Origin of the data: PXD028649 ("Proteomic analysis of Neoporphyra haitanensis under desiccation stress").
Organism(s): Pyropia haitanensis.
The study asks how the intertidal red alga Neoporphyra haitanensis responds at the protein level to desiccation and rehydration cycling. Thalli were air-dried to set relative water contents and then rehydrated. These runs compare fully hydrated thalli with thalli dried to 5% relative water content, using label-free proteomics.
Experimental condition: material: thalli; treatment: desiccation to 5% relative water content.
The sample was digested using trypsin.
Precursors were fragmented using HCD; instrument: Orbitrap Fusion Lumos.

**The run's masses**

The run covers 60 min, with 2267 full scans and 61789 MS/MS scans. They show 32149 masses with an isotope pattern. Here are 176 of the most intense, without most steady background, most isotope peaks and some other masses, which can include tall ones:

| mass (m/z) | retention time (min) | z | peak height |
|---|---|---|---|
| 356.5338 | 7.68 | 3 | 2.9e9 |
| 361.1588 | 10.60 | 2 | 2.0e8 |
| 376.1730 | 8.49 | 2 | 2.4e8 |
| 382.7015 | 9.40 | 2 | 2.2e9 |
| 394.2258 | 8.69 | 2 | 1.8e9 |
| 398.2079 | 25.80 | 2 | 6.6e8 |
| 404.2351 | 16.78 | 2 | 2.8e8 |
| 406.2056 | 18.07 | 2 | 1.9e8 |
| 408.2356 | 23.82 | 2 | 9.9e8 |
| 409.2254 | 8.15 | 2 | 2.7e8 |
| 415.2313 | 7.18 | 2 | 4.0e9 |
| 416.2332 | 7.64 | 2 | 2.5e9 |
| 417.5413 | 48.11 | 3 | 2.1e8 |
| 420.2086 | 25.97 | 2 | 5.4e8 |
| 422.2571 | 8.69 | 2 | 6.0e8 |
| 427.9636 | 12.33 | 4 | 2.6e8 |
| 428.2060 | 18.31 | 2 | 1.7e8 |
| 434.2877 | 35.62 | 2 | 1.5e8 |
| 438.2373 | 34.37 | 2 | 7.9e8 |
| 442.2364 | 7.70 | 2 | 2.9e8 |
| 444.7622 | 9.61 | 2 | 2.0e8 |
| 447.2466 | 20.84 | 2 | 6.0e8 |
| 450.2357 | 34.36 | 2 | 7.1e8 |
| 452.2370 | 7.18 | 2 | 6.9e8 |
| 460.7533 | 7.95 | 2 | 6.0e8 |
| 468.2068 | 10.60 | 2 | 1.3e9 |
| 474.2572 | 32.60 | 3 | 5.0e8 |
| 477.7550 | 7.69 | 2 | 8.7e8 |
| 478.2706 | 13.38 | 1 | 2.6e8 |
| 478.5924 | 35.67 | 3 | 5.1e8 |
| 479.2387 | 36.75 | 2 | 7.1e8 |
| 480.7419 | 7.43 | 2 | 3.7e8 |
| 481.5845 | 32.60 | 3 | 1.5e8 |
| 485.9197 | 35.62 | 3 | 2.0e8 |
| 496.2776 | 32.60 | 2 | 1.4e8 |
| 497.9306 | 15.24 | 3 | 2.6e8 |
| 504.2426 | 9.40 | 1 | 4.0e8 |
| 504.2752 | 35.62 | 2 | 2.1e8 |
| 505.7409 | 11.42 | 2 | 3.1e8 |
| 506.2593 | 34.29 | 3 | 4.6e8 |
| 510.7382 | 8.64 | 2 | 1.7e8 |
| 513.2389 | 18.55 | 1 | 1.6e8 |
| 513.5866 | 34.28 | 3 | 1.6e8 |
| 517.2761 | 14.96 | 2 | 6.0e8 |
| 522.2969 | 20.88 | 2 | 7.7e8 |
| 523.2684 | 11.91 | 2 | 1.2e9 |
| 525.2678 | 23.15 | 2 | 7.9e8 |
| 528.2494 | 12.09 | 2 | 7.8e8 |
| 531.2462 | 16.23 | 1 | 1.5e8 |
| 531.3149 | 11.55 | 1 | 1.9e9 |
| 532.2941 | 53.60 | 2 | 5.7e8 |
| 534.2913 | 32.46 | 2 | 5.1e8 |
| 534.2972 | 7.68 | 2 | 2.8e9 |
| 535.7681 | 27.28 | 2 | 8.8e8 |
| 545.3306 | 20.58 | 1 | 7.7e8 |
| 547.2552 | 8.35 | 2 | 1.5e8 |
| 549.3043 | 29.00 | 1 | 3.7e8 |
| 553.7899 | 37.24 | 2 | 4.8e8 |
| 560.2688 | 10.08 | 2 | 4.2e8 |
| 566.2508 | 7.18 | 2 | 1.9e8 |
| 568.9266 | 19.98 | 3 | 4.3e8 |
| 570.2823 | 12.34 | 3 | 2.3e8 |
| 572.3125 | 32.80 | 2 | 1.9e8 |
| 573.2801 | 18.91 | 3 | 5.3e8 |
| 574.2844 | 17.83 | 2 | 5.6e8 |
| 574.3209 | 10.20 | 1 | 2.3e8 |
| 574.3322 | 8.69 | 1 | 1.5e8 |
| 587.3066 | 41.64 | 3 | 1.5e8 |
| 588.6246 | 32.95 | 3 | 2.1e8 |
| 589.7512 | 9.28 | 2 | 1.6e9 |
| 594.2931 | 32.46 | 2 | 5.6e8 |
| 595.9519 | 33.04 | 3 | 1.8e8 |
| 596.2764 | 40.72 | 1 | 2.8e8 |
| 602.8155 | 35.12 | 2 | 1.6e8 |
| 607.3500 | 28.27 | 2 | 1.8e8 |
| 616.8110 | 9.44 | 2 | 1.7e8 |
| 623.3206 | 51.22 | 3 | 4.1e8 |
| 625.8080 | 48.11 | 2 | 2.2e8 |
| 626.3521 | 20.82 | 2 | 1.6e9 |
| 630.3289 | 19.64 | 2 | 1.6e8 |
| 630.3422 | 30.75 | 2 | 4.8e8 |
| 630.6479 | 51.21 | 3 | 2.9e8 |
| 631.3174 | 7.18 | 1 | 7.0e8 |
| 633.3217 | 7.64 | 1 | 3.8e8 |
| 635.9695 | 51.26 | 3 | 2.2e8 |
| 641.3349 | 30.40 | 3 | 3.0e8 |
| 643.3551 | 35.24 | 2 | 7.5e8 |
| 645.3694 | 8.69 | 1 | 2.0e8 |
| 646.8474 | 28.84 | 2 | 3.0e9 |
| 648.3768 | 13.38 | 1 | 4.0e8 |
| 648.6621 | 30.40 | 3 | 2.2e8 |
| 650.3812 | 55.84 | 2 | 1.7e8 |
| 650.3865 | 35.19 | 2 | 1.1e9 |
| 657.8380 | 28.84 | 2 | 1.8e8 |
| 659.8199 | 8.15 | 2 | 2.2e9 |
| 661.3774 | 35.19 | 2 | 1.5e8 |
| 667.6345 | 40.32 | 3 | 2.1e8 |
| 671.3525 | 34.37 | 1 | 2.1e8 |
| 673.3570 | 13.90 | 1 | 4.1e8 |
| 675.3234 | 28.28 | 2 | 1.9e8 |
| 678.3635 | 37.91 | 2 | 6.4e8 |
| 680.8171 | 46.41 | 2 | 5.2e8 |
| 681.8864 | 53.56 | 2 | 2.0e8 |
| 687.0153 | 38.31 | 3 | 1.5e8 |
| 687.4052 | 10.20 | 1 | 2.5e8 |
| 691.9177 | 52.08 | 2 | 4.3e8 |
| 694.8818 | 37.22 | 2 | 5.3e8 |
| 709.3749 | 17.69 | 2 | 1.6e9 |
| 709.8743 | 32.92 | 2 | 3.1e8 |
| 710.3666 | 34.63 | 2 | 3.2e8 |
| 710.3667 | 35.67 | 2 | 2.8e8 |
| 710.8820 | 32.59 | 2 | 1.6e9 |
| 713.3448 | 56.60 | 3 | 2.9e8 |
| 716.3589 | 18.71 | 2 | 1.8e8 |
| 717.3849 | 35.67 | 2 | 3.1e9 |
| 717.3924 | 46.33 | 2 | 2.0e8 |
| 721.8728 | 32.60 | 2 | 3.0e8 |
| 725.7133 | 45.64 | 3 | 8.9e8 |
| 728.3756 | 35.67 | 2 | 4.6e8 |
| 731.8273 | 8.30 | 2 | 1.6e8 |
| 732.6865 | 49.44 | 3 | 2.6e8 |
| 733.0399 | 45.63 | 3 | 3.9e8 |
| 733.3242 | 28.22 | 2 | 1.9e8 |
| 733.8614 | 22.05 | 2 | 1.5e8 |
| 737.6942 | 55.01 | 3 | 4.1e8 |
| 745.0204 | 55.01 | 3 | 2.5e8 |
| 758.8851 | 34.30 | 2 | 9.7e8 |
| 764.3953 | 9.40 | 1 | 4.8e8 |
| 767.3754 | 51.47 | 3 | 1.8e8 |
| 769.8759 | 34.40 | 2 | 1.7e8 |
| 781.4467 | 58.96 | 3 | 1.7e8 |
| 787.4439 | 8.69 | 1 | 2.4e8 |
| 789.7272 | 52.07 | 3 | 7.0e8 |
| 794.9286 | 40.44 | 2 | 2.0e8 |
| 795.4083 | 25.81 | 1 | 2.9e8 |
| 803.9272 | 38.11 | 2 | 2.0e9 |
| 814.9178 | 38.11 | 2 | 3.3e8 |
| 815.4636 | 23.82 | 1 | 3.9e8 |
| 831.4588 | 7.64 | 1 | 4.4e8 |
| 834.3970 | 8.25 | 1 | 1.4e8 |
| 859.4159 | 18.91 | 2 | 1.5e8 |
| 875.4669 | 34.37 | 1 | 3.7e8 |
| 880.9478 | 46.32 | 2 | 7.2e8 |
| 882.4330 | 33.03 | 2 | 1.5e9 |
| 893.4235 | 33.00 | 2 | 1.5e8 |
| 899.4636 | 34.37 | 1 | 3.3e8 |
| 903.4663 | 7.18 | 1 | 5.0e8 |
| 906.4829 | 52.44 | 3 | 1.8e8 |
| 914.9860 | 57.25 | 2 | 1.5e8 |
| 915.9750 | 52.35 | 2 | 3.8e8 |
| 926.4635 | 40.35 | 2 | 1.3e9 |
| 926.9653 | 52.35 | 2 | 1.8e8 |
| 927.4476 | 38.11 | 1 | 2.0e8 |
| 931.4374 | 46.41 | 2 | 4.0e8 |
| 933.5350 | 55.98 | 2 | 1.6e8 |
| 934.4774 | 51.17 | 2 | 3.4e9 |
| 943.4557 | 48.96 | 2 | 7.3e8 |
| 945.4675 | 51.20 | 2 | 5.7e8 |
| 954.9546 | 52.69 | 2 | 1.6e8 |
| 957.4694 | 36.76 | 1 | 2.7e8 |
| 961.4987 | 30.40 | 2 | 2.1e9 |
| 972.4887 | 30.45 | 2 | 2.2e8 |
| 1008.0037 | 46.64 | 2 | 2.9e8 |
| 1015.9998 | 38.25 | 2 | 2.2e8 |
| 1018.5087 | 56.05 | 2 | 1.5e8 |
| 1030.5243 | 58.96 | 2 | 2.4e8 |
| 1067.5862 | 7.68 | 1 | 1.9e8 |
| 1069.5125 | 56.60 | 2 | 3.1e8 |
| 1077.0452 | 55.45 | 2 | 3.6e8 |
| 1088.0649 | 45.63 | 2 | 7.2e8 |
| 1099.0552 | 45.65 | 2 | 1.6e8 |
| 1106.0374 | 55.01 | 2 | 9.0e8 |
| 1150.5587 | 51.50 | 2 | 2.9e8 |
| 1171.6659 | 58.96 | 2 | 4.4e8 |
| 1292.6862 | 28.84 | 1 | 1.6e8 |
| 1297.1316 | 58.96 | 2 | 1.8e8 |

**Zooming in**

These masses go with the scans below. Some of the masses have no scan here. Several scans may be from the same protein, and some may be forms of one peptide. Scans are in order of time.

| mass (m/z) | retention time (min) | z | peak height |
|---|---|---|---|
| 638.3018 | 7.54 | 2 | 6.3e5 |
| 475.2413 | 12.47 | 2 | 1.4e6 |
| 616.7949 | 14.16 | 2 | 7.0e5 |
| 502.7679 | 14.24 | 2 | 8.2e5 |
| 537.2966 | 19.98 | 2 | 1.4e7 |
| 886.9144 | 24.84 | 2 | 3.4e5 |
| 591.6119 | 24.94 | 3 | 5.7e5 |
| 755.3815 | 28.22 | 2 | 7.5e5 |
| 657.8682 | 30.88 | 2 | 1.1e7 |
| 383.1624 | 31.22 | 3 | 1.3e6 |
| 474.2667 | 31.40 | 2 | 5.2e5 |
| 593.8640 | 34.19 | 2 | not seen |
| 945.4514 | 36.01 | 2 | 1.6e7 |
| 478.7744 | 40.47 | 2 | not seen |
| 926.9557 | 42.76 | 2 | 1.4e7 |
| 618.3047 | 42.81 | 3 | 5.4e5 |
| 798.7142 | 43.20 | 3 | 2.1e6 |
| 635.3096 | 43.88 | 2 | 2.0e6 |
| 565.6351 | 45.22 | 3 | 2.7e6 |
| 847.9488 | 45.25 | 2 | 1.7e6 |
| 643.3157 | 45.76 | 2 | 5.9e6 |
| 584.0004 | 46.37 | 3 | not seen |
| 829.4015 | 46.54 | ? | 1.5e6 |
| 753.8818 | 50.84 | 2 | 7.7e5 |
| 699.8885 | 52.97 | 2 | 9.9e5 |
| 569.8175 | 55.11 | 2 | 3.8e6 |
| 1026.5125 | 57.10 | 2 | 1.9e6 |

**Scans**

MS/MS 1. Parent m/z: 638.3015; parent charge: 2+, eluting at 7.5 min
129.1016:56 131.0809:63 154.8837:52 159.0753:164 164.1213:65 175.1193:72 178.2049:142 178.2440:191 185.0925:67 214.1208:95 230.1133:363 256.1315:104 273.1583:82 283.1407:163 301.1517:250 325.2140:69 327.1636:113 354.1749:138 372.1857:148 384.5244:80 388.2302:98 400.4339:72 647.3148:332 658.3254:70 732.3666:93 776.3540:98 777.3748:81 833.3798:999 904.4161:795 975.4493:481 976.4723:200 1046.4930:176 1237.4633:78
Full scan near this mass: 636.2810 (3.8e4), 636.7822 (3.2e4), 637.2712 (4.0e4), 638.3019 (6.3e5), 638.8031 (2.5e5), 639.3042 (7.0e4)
Best hit: SAAAAAGEGSDAAAR, probability 99%
Fragment annotation:
131.0809: a2
159.0753: b2
175.1193: y1
214.1208: int(AAA)
230.1133: b3
273.1583: a4
283.1407: b4-H2O
301.1517: b4
354.1749: b5-H2O
372.1857: b5
388.2302: y4
647.3148: y7
776.3540: y8
833.3798: y9
904.4161: y10
975.4493: y11
1046.4930: y12

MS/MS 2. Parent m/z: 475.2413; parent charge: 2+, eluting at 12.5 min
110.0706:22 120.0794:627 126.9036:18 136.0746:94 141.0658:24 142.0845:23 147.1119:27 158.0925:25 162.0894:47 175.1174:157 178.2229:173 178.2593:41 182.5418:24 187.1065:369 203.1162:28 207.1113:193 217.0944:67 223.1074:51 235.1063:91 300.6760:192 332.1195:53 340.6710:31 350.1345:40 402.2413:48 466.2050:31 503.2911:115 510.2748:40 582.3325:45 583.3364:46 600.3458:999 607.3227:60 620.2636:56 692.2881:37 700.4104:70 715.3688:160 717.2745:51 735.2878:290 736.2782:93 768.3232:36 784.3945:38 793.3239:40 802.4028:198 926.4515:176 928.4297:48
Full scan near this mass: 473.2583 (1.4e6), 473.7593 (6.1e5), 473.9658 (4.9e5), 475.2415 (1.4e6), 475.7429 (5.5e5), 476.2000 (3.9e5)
Best hit: FSDPTVQR, probability 99%
Fragment annotation:
120.0794: imm F
158.0925: y1-NH3
175.1174: y1
207.1113: a2
217.0944: b2-H2O
235.1063: b2
300.6760: y5(2+)
332.1195: b3-H2O
350.1345: b3
402.2413: y3
503.2911: y4
582.3325: y5-H2O
600.3458: y5
715.3688: y6
784.3945: y7-H2O
802.4028: y7

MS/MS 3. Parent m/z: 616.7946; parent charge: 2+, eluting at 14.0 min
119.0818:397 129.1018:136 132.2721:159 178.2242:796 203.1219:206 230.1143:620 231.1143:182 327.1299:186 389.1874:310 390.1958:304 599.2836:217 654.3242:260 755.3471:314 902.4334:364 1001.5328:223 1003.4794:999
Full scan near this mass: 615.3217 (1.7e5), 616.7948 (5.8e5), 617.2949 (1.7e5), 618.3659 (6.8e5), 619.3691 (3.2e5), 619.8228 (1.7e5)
Best hit: TQTFTTYQDK, probability 90%
Fragment annotation:
129.1018: y1-H2O
230.1143: b2
390.1958: y3
755.3471: y6
902.4334: y7
1003.4794: y8

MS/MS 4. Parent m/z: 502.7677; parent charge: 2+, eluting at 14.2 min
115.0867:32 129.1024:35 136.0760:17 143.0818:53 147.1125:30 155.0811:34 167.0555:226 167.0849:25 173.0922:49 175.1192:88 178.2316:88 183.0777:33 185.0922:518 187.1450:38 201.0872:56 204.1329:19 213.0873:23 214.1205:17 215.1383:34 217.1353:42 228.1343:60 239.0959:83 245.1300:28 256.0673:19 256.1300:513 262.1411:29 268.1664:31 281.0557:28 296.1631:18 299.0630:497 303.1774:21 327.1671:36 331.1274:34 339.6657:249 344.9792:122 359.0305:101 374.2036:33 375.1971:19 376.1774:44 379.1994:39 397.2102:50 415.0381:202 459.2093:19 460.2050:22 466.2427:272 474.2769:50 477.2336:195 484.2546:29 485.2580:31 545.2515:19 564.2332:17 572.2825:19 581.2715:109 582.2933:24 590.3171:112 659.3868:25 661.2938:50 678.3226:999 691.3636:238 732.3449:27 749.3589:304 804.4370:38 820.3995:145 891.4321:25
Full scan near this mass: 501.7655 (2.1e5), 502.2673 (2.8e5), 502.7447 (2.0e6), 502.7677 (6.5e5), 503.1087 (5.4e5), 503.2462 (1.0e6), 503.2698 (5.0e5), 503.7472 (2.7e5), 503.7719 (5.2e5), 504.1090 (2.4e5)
Best hit: EAITITNDK, probability 90%
Fragment annotation:
129.1024: y1-H2O
147.1125: y1
173.0922: a2
183.0777: b2-H2O
201.0872: b2
262.1411: y2
296.1631: b3-H2O
376.1774: y3
397.2102: b4-H2O
460.2050: y4-NH3
477.2336: y4
590.3171: y5
691.3636: y6
804.4370: y7

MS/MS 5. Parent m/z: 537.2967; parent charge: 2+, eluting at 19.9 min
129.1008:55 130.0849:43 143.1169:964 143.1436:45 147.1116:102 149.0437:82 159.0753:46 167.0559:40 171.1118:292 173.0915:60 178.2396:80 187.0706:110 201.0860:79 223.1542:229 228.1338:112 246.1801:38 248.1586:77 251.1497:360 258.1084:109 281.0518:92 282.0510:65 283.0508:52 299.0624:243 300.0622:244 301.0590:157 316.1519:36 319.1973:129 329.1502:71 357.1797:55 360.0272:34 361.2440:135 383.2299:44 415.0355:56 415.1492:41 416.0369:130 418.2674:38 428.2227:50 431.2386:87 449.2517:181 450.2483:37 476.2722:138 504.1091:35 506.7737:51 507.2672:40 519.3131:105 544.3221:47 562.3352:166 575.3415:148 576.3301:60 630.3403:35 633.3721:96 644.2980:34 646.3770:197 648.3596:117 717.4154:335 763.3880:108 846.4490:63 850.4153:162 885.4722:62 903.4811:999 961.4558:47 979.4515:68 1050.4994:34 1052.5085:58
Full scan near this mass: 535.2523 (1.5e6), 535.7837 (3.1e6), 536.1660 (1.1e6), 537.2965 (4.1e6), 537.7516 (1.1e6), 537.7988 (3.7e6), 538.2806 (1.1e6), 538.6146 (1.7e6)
Best hit: AVGEAAVDTLK, probability 99%
Fragment annotation:
129.1008: y1-H2O
130.0849: y1-NH3
143.1169: a2
147.1116: y1
159.0753: int(GE-CO)
171.1118: b2
173.0915: int(EA-CO)
187.0706: int(GE)
201.0860: int(EA)
228.1338: b3
258.1084: int(GEA)
316.1519: int(VDT)
357.1797: b4
361.2440: y3
476.2722: y4
575.3415: y5
646.3770: y6
717.4154: y7
846.4490: y8
885.4722: y9-H2O
903.4811: y9
Probable co-eluting peptide: HIPTIAESDETVATK, charge 3, m/z 537.95; its peaks: y2 248.1586, b2 251.1497, y3 319.1973, y4 418.2674, b4 449.2517, y5 519.3131, b5 562.3352, b6 633.3721, y6 648.3596, y7 763.3880, y8 850.4153, y9 979.4515, y10 1050.4994

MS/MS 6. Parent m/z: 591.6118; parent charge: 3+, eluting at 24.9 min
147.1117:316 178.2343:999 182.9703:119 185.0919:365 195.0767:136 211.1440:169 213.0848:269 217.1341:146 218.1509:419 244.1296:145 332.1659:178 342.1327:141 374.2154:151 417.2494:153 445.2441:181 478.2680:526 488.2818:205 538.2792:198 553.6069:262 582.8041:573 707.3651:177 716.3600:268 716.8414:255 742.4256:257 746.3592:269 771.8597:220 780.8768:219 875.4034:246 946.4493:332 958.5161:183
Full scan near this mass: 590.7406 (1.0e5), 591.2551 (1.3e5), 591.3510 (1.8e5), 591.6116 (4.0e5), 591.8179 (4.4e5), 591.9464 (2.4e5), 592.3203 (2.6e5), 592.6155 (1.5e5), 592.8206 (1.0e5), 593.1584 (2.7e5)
Best hit: DPEELDKAEEEAAQAK, probability 99%
Fragment annotation:
147.1117: y1
185.0919: a2
195.0767: b2-H2O
213.0848: b2
218.1509: y2
244.1296: int(DK)
342.1327: b3
417.2494: y4
488.2818: y5
716.3600: y13(2+)
746.3592: y7
771.8597: y14-H2O(2+)
780.8768: y14(2+)
875.4034: y8
946.4493: y9

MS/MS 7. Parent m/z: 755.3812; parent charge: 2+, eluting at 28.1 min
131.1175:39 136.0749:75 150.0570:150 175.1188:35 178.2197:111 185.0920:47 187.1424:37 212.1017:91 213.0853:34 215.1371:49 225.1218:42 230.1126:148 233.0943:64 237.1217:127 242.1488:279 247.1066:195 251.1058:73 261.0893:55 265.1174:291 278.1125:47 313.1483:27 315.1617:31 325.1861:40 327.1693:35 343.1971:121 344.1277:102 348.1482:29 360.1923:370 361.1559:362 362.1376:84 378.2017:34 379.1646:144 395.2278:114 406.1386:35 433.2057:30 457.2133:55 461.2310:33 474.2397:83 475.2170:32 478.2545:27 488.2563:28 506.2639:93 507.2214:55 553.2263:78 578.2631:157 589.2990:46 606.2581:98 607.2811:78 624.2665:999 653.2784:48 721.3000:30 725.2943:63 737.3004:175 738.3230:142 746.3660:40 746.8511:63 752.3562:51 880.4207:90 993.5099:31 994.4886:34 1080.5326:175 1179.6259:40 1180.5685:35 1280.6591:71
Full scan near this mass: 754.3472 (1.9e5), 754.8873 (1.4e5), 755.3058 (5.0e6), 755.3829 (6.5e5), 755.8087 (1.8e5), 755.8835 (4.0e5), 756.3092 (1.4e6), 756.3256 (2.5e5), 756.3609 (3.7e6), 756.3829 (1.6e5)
Best hit: QTTVSIQVYEGER, probability 90%
Fragment annotation:
136.0749: imm Y
175.1188: y1
212.1017: b2-H2O
213.0853: b2-NH3
230.1126: b2
313.1483: b3-H2O
488.2563: y8-H2O(2+)
653.2784: y5
746.3660: parent-H2O(2+)
752.3562: y6
880.4207: y7
993.5099: y8
1080.5326: y9
1280.6591: y11

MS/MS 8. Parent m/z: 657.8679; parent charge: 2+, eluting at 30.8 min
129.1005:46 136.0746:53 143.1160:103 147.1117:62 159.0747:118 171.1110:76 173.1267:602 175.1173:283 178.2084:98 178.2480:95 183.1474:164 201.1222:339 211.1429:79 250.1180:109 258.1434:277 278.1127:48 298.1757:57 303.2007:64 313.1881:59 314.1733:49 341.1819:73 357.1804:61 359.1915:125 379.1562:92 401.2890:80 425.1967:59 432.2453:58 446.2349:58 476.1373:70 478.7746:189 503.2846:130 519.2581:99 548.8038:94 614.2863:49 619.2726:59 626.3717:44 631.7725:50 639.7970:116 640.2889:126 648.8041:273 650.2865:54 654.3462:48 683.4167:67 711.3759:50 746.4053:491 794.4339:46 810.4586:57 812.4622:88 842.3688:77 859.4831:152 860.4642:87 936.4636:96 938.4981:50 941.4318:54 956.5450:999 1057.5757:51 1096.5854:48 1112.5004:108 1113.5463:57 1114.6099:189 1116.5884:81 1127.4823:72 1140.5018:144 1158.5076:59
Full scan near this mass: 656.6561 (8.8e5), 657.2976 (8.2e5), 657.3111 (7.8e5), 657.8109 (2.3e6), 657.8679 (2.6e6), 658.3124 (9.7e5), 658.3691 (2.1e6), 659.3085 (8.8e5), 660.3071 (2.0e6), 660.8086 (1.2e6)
Best hit: SLGTPISGVAEGVK, probability 99%
Fragment annotation:
129.1005: y1-H2O
143.1160: int(LG-CO)
147.1117: y1
159.0747: int(GT)
171.1110: int(LG)
173.1267: a2
183.1474: int(PI-CO)
201.1222: b2
211.1429: int(PI)
258.1434: b3
298.1757: int(PIS)
303.2007: y3
341.1819: b4-H2O
359.1915: b4
432.2453: y4
478.7746: y10(2+)
503.2846: y5
548.8038: y12-H2O(2+)
746.4053: y8
794.4339: b9-H2O
812.4622: b9
859.4831: y9
956.5450: y10
1057.5757: y11
1096.5854: y12-H2O
1114.6099: y12

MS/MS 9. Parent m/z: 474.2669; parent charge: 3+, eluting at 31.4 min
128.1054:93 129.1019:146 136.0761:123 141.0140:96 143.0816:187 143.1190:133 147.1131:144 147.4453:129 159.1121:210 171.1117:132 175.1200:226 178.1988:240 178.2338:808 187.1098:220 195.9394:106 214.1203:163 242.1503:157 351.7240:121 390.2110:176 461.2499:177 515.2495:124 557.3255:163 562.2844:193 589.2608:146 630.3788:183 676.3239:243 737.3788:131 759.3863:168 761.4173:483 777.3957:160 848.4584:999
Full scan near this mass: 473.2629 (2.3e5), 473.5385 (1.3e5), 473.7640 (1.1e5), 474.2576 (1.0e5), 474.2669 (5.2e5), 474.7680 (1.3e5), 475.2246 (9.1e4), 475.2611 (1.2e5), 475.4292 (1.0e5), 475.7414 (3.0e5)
Best hit: unidentified

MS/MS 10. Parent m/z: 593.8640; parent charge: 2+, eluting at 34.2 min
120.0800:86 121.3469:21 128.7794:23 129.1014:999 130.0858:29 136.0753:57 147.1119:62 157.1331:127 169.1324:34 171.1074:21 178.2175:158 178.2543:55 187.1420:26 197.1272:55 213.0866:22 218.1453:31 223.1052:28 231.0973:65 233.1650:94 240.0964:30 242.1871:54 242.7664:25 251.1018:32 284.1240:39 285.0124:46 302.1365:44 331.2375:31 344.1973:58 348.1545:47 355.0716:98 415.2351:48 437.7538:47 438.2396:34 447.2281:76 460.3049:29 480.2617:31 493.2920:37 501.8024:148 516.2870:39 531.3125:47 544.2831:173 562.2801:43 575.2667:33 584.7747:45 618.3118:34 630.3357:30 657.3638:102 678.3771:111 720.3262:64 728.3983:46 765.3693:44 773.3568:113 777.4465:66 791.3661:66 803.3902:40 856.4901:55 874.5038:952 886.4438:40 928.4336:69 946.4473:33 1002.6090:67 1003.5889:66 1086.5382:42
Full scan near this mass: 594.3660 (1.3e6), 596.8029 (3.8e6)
Best hit: ALKPVFAELAK, probability 99%
Fragment annotation:
120.0800: imm F
129.1014: y1-H2O
130.0858: y1-NH3
147.1119: y1
157.1331: a2
331.2375: y3
344.1973: int(PVF)
348.1545: int(FAE)
415.2351: int(PVFA)
437.7538: y8(2+)
493.2920: y9-NH3(2+)
501.8024: y9(2+)
531.3125: y5
678.3771: y6
777.4465: y7
856.4901: b8
874.5038: y8
1002.6090: y9

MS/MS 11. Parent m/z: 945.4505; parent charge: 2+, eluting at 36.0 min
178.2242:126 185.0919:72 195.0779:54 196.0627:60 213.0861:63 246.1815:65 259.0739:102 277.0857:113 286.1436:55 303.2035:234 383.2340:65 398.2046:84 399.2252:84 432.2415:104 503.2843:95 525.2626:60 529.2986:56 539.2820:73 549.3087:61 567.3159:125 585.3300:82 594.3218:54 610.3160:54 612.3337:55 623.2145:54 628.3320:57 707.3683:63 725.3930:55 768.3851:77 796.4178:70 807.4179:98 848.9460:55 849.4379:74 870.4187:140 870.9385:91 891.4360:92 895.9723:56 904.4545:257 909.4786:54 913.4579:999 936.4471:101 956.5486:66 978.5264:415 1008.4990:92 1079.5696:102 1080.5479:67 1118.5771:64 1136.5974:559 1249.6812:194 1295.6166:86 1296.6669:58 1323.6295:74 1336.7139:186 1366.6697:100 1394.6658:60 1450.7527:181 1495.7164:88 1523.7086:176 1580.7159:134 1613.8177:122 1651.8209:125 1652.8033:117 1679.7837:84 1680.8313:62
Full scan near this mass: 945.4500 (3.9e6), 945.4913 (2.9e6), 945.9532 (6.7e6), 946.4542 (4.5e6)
Best hit: EM[Oxidation]YNSLGTPISGVAEGVK with a sodium ion in place of a proton (+21.982 Da) (unlocalised), probability 90%
Fragment annotation:
213.0861: b2-CH4SO
246.1815: y2
259.0739: b2-H2O
277.0857: b2
303.2035: y3
399.2252: int(TPIS)
525.2626: y5
623.2145: b5-H2O
768.3851: y8
807.4179: y16(2+)
913.4579: parent-CH4SO(2+)
936.4471: parent-H2O(2+)
978.5264: y10
1079.5696: y11
1118.5771: y12-H2O
1136.5974: y12
1249.6812: y13
1336.7139: y14
1450.7527: y15
1523.7086: b15-CH4SO
1580.7159: b16-CH4SO
1613.8177: y16
1679.7837: b17-CH4SO

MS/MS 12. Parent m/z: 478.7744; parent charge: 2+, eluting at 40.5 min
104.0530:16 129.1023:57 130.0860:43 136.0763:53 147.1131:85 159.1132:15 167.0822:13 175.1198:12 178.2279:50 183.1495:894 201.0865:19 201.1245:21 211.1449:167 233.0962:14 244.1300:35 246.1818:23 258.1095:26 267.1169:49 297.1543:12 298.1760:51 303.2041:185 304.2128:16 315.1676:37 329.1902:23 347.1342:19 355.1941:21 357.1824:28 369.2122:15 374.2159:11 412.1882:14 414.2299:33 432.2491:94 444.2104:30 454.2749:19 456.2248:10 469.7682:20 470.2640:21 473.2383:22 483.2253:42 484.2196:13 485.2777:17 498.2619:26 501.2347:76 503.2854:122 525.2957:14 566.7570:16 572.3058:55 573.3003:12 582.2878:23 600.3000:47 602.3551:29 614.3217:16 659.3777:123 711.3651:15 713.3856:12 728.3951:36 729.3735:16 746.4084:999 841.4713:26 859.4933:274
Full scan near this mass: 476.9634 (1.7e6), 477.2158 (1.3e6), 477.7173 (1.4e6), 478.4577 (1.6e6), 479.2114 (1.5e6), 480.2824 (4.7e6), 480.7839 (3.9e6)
Compared with scan 8, this peptide measures about 358.19 Da lighter. The peaks in common include that scan's y1, y3, y4, y5, y8 and y9. Shifted by that mass: that scan's b9 to 454.2749 (b5 here).
Best hit: PISGVAEGVK, probability 99%
Fragment annotation:
129.1023: y1-H2O
130.0860: y1-NH3
147.1131: y1
183.1495: a2
201.0865: int(AE)
201.1245: int(IS)
211.1449: b2
244.1300: int(SGV)
246.1818: y2
258.1095: int(AEG)
298.1760: b3
303.2041: y3
315.1676: int(SGVA)
355.1941: b4
414.2299: y4-H2O
432.2491: y4
454.2749: b5
469.7682: parent-H2O(2+)
470.2640: parent-NH3(2+)
485.2777: y5-H2O
503.2854: y5
525.2957: b6
602.3551: y6
659.3777: y7
711.3651: b8
728.3951: y8-H2O
729.3735: y8-NH3
746.4084: y8
841.4713: y9-H2O
859.4933: y9

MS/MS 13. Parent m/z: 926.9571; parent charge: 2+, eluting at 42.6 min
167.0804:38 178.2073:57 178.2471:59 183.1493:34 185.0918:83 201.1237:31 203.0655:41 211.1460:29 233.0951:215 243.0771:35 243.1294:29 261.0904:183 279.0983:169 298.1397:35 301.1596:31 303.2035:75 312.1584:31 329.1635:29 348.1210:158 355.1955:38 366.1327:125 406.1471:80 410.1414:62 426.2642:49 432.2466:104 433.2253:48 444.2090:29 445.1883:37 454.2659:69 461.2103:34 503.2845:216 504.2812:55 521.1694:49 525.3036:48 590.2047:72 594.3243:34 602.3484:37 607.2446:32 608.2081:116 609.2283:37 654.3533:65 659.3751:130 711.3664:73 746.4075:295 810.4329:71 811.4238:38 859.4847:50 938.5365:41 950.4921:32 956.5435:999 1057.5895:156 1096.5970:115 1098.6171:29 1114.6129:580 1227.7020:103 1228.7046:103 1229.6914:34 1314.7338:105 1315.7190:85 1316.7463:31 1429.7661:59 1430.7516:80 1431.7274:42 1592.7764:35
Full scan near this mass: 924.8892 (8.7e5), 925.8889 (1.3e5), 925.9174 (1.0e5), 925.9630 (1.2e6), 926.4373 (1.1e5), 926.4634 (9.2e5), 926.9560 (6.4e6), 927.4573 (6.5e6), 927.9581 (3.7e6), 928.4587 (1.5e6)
Against scan 8, the neutral mass is about 538.18 Da heavier. The peaks in common include that scan's y3, y4, y5, y8, y9, y10, y11 and y12.
Best hit: EMYN[Deamidated]SLGTPISGVAEGVK, probability 99%
Fragment annotation:
183.1493: int(PI-CO)
201.1237: int(SL)
203.0655: int(N[Deamidated]S)
211.1460: int(PI)
233.0951: a2
243.0771: b2-H2O
261.0904: b2
279.0983: int(YN[Deamidated])
303.2035: y3
348.1210: int(YN[Deamidated]S-H2O)
355.1955: int(PISG)
366.1327: int(YN[Deamidated]S)
406.1471: b3-H2O
410.1414: int(MYN[Deamidated])
432.2466: y4
454.2659: int(PISGV)
503.2845: y5
521.1694: b4-H2O
525.3036: int(PISGVA)
602.3484: y6
608.2081: b5-H2O
659.3751: y7
746.4075: y8
859.4847: y9
938.5365: y10-H2O
956.5435: y10
1057.5895: y11
1096.5970: y12-H2O
1114.6129: y12
1227.7020: y13
1228.7046: y13 M+1
1314.7338: y14
1429.7661: y15

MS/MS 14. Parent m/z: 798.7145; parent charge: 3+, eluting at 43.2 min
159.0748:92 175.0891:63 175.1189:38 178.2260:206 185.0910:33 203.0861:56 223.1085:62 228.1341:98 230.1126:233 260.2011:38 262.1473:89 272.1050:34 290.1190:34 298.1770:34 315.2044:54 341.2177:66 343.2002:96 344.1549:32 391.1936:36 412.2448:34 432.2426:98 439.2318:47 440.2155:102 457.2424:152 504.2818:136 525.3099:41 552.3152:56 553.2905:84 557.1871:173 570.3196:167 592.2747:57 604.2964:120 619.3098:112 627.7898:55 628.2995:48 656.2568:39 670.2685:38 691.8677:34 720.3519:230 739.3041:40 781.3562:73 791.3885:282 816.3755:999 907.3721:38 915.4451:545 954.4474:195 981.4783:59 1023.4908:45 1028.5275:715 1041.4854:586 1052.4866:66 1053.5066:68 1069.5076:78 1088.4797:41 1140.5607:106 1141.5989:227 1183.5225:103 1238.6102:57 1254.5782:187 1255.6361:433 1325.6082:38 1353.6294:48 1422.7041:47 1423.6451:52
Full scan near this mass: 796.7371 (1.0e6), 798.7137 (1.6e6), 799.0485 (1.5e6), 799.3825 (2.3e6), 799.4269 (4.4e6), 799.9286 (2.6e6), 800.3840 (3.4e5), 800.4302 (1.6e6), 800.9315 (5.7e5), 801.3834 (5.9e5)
Best hit: MASLLSEHD[Methyl]ANAVSYATDLESR, probability 60% / MASLLSE[Methyl]HDANAVSYATDLESR, probability 25%
Localization is not certain.
Fragment annotation for the first candidate:
175.0891: a2
175.1189: y1
203.0861: b2
262.1473: y2
272.1050: b3-H2O
290.1190: b3
391.1936: y3
504.2818: y4
592.2747: b11(2+)
619.3098: y5
627.7898: b12(2+)
720.3519: y6
791.3885: y7
954.4474: y8
1023.4908: y9-H2O
1041.4854: y9
1069.5076: b10
1140.5607: y10
1183.5225: b11
1254.5782: b12
1325.6082: y12
1353.6294: b13
1423.6451: b14-NH3

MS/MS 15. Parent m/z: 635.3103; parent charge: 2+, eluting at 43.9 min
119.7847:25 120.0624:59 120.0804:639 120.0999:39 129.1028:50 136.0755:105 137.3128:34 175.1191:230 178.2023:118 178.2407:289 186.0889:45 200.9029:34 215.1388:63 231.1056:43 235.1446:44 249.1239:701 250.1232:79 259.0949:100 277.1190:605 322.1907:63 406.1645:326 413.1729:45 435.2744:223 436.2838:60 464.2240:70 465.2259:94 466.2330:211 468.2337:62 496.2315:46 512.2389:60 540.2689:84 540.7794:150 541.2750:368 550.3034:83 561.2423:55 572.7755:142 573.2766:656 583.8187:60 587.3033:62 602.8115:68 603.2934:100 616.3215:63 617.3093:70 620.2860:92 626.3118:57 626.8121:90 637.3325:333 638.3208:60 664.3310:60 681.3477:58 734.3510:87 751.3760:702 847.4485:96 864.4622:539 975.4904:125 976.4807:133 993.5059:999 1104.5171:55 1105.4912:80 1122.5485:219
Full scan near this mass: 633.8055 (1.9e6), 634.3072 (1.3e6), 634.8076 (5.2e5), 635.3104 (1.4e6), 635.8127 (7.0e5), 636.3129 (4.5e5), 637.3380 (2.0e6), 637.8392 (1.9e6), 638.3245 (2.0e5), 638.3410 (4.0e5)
Best hit: FEELNSDLFR, probability 99%
Fragment annotation:
120.0804: imm F
175.1191: y1
249.1239: a2
259.0949: int(EE)
277.1190: b2
322.1907: y2
406.1645: b3
435.2744: y3
550.3034: y4
626.3118: parent-H2O(2+)
637.3325: y5
734.3510: y6-NH3
751.3760: y6
847.4485: y7-NH3
864.4622: y7
975.4904: y8-H2O
976.4807: y8-NH3
993.5059: y8
1122.5485: y9

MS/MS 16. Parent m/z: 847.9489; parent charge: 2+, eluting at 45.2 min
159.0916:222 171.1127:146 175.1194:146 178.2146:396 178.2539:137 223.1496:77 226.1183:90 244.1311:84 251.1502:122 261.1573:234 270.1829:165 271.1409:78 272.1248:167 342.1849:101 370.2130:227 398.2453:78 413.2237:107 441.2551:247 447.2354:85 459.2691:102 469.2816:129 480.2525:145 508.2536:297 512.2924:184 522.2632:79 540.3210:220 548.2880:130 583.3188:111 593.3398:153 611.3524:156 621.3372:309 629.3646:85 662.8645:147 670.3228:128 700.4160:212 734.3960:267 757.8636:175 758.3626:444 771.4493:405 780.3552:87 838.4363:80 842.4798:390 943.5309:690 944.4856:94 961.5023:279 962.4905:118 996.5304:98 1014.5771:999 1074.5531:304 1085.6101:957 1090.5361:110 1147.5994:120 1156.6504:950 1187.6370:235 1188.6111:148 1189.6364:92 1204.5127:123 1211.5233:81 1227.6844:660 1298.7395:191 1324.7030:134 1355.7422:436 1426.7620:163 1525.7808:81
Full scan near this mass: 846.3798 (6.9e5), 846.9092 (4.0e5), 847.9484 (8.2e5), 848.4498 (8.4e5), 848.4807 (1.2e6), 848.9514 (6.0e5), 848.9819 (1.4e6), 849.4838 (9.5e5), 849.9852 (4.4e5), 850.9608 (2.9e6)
Best hit: VDGVHLINLGETWNK, probability 99%
Fragment annotation:
159.0916: imm W
244.1311: a3
261.1573: y2
272.1248: b3
447.2354: y3
508.2536: b5
548.2880: y4
593.3398: a6
621.3372: b6
662.8645: y11(2+)
943.5309: b9-H2O
1074.5531: y9
1147.5994: b11
1187.6370: y10
1324.7030: y11

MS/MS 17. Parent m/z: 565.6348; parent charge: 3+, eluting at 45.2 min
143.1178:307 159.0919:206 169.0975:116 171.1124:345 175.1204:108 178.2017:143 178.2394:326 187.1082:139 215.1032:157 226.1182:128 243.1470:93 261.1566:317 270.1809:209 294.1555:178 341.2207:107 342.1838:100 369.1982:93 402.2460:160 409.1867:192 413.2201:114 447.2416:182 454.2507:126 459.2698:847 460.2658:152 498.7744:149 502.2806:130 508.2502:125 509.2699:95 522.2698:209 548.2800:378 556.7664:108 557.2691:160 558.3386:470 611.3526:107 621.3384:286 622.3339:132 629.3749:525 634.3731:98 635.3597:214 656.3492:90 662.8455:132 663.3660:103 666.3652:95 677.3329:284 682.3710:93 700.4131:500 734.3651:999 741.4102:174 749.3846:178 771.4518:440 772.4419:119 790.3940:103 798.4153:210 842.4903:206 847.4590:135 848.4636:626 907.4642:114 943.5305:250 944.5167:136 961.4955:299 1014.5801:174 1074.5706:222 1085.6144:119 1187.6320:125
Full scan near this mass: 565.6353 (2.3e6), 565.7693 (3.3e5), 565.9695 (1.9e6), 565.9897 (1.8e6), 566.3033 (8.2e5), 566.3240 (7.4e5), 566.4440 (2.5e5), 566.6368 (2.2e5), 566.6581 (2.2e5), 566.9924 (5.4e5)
The same neutral mass as scan 16, at another charge and at about the same time. The peaks in common include that scan's b5, b6, y2, y3, y4, y9 and y10.
Best hit: VDGVHLINLGETWNK, probability 99%
Fragment annotation:
159.0919: imm W
187.1082: a2
215.1032: b2
243.1470: y2-H2O
261.1566: y2
294.1555: int(GVH)
341.2207: int(LIN)
409.1867: int(DGVH)
447.2416: y3
508.2502: b5
548.2800: y4
621.3384: b6
662.8455: y11(2+)
677.3329: y5
798.4153: y14(2+)
848.4636: b8
943.5305: b9-H2O
944.5167: b9-NH3
1074.5706: y9
1187.6320: y10

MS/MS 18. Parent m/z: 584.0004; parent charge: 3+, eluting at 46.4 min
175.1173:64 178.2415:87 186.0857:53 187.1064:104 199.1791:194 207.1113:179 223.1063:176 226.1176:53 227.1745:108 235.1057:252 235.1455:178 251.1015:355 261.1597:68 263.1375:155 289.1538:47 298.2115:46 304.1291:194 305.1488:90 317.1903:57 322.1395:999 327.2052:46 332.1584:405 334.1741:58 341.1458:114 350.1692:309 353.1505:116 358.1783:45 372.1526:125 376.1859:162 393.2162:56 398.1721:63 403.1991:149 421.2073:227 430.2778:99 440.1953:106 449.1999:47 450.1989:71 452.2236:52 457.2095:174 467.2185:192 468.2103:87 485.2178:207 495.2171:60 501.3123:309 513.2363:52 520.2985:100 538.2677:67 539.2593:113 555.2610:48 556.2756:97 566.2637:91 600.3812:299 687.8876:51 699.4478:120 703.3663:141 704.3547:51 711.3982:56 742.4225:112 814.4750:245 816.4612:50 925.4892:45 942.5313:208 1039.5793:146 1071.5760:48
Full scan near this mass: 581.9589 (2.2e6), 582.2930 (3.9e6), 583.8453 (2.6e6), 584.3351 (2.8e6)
Best hit: IIAAVENPQDVVAIAAR, probability 99%
Fragment annotation:
175.1173: y1
199.1791: a2
227.1745: b2
298.2115: b3
317.1903: y3
341.1458: int(ENP)
430.2778: y4
501.3123: y5
520.2985: y10(2+)
600.3812: y6
699.4478: y7
711.3982: b7
814.4750: y8
942.5313: y9
1039.5793: y10

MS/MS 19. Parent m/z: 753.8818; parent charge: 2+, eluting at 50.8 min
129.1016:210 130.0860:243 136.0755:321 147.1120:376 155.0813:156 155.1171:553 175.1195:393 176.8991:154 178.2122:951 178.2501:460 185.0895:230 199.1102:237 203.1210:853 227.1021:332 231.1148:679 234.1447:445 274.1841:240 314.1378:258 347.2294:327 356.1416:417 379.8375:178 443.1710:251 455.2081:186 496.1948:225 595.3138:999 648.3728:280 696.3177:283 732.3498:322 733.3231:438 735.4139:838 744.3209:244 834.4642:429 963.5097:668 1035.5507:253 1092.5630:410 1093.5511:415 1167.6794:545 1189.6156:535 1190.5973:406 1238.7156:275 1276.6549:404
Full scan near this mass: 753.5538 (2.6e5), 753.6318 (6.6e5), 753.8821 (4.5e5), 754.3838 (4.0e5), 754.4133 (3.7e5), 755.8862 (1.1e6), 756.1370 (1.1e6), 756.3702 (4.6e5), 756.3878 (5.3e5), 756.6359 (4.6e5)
Best hit: VMSPEEVSAMVLSK, probability 99%
Fragment annotation:
129.1016: y1-H2O
130.0860: y1-NH3
147.1120: y1
203.1210: a2
227.1021: int(PE)
231.1148: b2
234.1447: y2
347.2294: y3
595.3138: y11(2+)
648.3728: y6
735.4139: y7
834.4642: y8
963.5097: y9
1092.5630: y10
1189.6156: y11
1276.6549: y12

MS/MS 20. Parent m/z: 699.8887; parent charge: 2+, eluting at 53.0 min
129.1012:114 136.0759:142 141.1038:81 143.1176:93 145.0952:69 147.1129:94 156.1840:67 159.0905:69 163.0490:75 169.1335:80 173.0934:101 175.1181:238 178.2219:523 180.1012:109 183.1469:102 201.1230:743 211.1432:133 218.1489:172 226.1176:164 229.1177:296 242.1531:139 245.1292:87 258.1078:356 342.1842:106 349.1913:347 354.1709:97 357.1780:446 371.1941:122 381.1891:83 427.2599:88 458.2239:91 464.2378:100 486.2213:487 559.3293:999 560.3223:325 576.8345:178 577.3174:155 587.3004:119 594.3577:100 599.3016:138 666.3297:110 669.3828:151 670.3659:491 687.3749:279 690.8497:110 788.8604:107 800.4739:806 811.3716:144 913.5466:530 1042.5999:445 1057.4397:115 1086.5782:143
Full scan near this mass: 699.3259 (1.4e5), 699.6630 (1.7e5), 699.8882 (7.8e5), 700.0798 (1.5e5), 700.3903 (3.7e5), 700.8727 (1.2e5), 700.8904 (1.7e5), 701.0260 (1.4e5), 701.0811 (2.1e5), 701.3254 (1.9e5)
Best hit: DLQEIIQPIMAK, probability 99%
Fragment annotation:
129.1012: y1-H2O
147.1129: y1
201.1230: a2
211.1432: int(PI)
218.1489: y2
226.1176: int(QP)
229.1177: b2
258.1078: int(QE)
342.1842: int(PIM)
349.1913: y3
357.1780: b3
371.1941: int(LQE)
458.2239: a4
486.2213: b4
559.3293: y5
576.8345: y10-H2O(2+)
577.3174: y10-NH3(2+)
599.3016: b5
670.3659: y6-NH3
687.3749: y6
800.4739: y7
913.5466: y8
1042.5999: y9

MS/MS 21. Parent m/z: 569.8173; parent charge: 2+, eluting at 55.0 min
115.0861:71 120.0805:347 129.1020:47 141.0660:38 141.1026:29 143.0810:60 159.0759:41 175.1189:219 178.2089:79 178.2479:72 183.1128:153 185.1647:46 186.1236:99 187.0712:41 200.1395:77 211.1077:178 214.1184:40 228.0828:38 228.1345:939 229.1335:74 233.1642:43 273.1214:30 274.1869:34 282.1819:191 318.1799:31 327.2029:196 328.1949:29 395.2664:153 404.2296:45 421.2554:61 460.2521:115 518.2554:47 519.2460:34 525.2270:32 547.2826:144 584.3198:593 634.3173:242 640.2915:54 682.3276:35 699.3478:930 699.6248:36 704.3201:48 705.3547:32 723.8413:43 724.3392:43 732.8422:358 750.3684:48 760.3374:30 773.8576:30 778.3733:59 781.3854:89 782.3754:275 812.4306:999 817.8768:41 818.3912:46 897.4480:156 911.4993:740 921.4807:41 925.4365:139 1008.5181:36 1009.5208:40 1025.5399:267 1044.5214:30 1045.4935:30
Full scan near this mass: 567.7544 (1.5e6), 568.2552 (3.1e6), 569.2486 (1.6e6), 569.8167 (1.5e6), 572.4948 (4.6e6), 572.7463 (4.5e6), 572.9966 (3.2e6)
Best hit: LNVIDYFVR, probability 99%
Fragment annotation:
120.0805: imm F
175.1189: y1
186.1236: int(NV-CO)
200.1395: a2
211.1077: b2-NH3
214.1184: int(NV)
228.1345: b2
274.1869: y2
327.2029: b3
404.2296: y3-NH3
421.2554: y3
584.3198: y4
699.3478: y5
812.4306: y6
911.4993: y7
1008.5181: y8-NH3
1009.5208: y8-NH3 M+1
1025.5399: y8

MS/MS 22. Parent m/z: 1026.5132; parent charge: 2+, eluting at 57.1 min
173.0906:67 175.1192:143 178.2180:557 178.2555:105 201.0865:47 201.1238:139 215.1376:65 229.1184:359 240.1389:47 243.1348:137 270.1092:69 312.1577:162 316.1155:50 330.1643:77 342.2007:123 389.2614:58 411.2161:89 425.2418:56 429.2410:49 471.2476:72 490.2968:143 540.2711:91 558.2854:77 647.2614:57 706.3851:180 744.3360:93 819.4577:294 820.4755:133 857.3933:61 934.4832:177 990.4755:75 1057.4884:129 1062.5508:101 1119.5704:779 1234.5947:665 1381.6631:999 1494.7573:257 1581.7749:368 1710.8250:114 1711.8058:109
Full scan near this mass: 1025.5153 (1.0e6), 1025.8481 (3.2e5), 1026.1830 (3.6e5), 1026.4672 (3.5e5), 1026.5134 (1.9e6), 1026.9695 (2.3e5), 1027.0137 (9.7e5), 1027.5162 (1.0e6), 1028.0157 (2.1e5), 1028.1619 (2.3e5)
Best hit: VEIESLFDGQDLSETLTR, probability 99%
Fragment annotation:
175.1192: y1
201.1238: a2
215.1376: int(TL)
229.1184: b2
243.1348: int(EI)
312.1577: int(IES-H2O)
330.1643: int(IES)
342.2007: b3
471.2476: b4
490.2968: y4
540.2711: b5-H2O
558.2854: b5
706.3851: y6
819.4577: y7
934.4832: y8
990.4755: b9
1062.5508: y9
1119.5704: y10
1234.5947: y11
1381.6631: y12
1494.7573: y13
1581.7749: y14
1710.8250: y15

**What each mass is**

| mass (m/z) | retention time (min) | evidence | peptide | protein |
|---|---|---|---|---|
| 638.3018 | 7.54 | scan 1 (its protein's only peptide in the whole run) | SAAAAAGEGSDAAAR | Uncharacterized protein (A0ACC3C9N6) (rests on one peptide) |
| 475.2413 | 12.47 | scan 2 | FSDPTVQR | HSP70-5 |
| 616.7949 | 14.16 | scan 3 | TQTFTTYQDK | HSP70-5 |
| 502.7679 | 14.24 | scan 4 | EAITITNDK | HSP70-5 |
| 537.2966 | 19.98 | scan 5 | AVGEAAVDTLK | Uncharacterized protein (A0ACC3CI49) |
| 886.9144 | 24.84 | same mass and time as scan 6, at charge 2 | DPEELDKAEEEAAQAK | Uncharacterized protein (A0ACC3BUK1) |
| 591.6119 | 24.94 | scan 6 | DPEELDKAEEEAAQAK | Uncharacterized protein (A0ACC3BUK1) |
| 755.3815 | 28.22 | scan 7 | QTTVSIQVYEGER | HSP70-5 |
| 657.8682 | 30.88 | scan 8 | SLGTPISGVAEGVK | apcA |
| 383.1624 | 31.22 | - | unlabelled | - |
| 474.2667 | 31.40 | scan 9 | unlabelled | - |
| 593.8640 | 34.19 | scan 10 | ALKPVFAELAK | Uncharacterized protein (A0ACC3CI49) |
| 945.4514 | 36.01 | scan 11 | EM[Oxidation]YNSLGTPISGVAEGVK and a sodium ion in place of a proton (+21.982 Da), position not fixed by the fragments | apcA |
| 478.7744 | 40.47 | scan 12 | PISGVAEGVK | apcA |
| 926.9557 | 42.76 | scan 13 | EMYN[Deamidated]SLGTPISGVAEGVK | apcA |
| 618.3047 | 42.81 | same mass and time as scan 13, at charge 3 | EMYN[Deamidated]SLGTPISGVAEGVK | apcA |
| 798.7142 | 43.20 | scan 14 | MASLLSEHD[Methyl]ANAVSYATDLESR (site uncertain) | Uncharacterized protein (A0ACC3BKS4) |
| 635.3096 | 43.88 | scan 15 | FEELNSDLFR | HSP70-5 |
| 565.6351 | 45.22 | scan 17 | VDGVHLINLGETWNK | Uncharacterized protein (A0ACC3BUK1) |
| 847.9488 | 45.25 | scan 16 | VDGVHLINLGETWNK | Uncharacterized protein (A0ACC3BUK1) |
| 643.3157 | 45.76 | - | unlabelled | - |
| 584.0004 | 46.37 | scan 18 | IIAAVENPQDVVAIAAR | Uncharacterized protein (A0ACC3BUK1) |
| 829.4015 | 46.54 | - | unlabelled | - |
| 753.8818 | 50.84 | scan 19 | VMSPEEVSAMVLSK | HSP70-5 |
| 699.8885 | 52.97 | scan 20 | DLQEIIQPIMAK | HSP70-5 |
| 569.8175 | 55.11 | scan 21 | LNVIDYFVR | Uncharacterized protein (A0ACC3CI49) |
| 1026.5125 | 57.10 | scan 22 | VEIESLFDGQDLSETLTR | HSP70-5 |

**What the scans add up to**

- Scans 2, 3, 4, 7, 15, 19, 20 and 22: 8 peptides of Heat shock protein 70-5 (HSP70-5, V9VI70, Pyropia haitanensis). These scans cover residues 134-141, 169-182, 336-353, 356-365, 477-499, 551-559 and 652-663 of its 686 residues.
- Scans 5, 10 and 21: 3 peptides of Uncharacterized protein (I4F81_011927, A0ACC3CI49, Pyropia yezoensis). These scans cover residues 521-531, 701-709 and 754-764 of its 772 residues.
- Scans 6, 16, 17 and 18: 3 peptides of Uncharacterized protein (I4F81_003867, A0ACC3BUK1, Pyropia yezoensis). These scans cover residues 42-56, 63-79 and 205-220 of its 299 residues.
- Scans 8, 11, 12 and 13: 3 peptides of Allophycocyanin alpha chain (apcA, P59856, Pyropia yezoensis). These scans cover residues 114-131 of its 161 residues.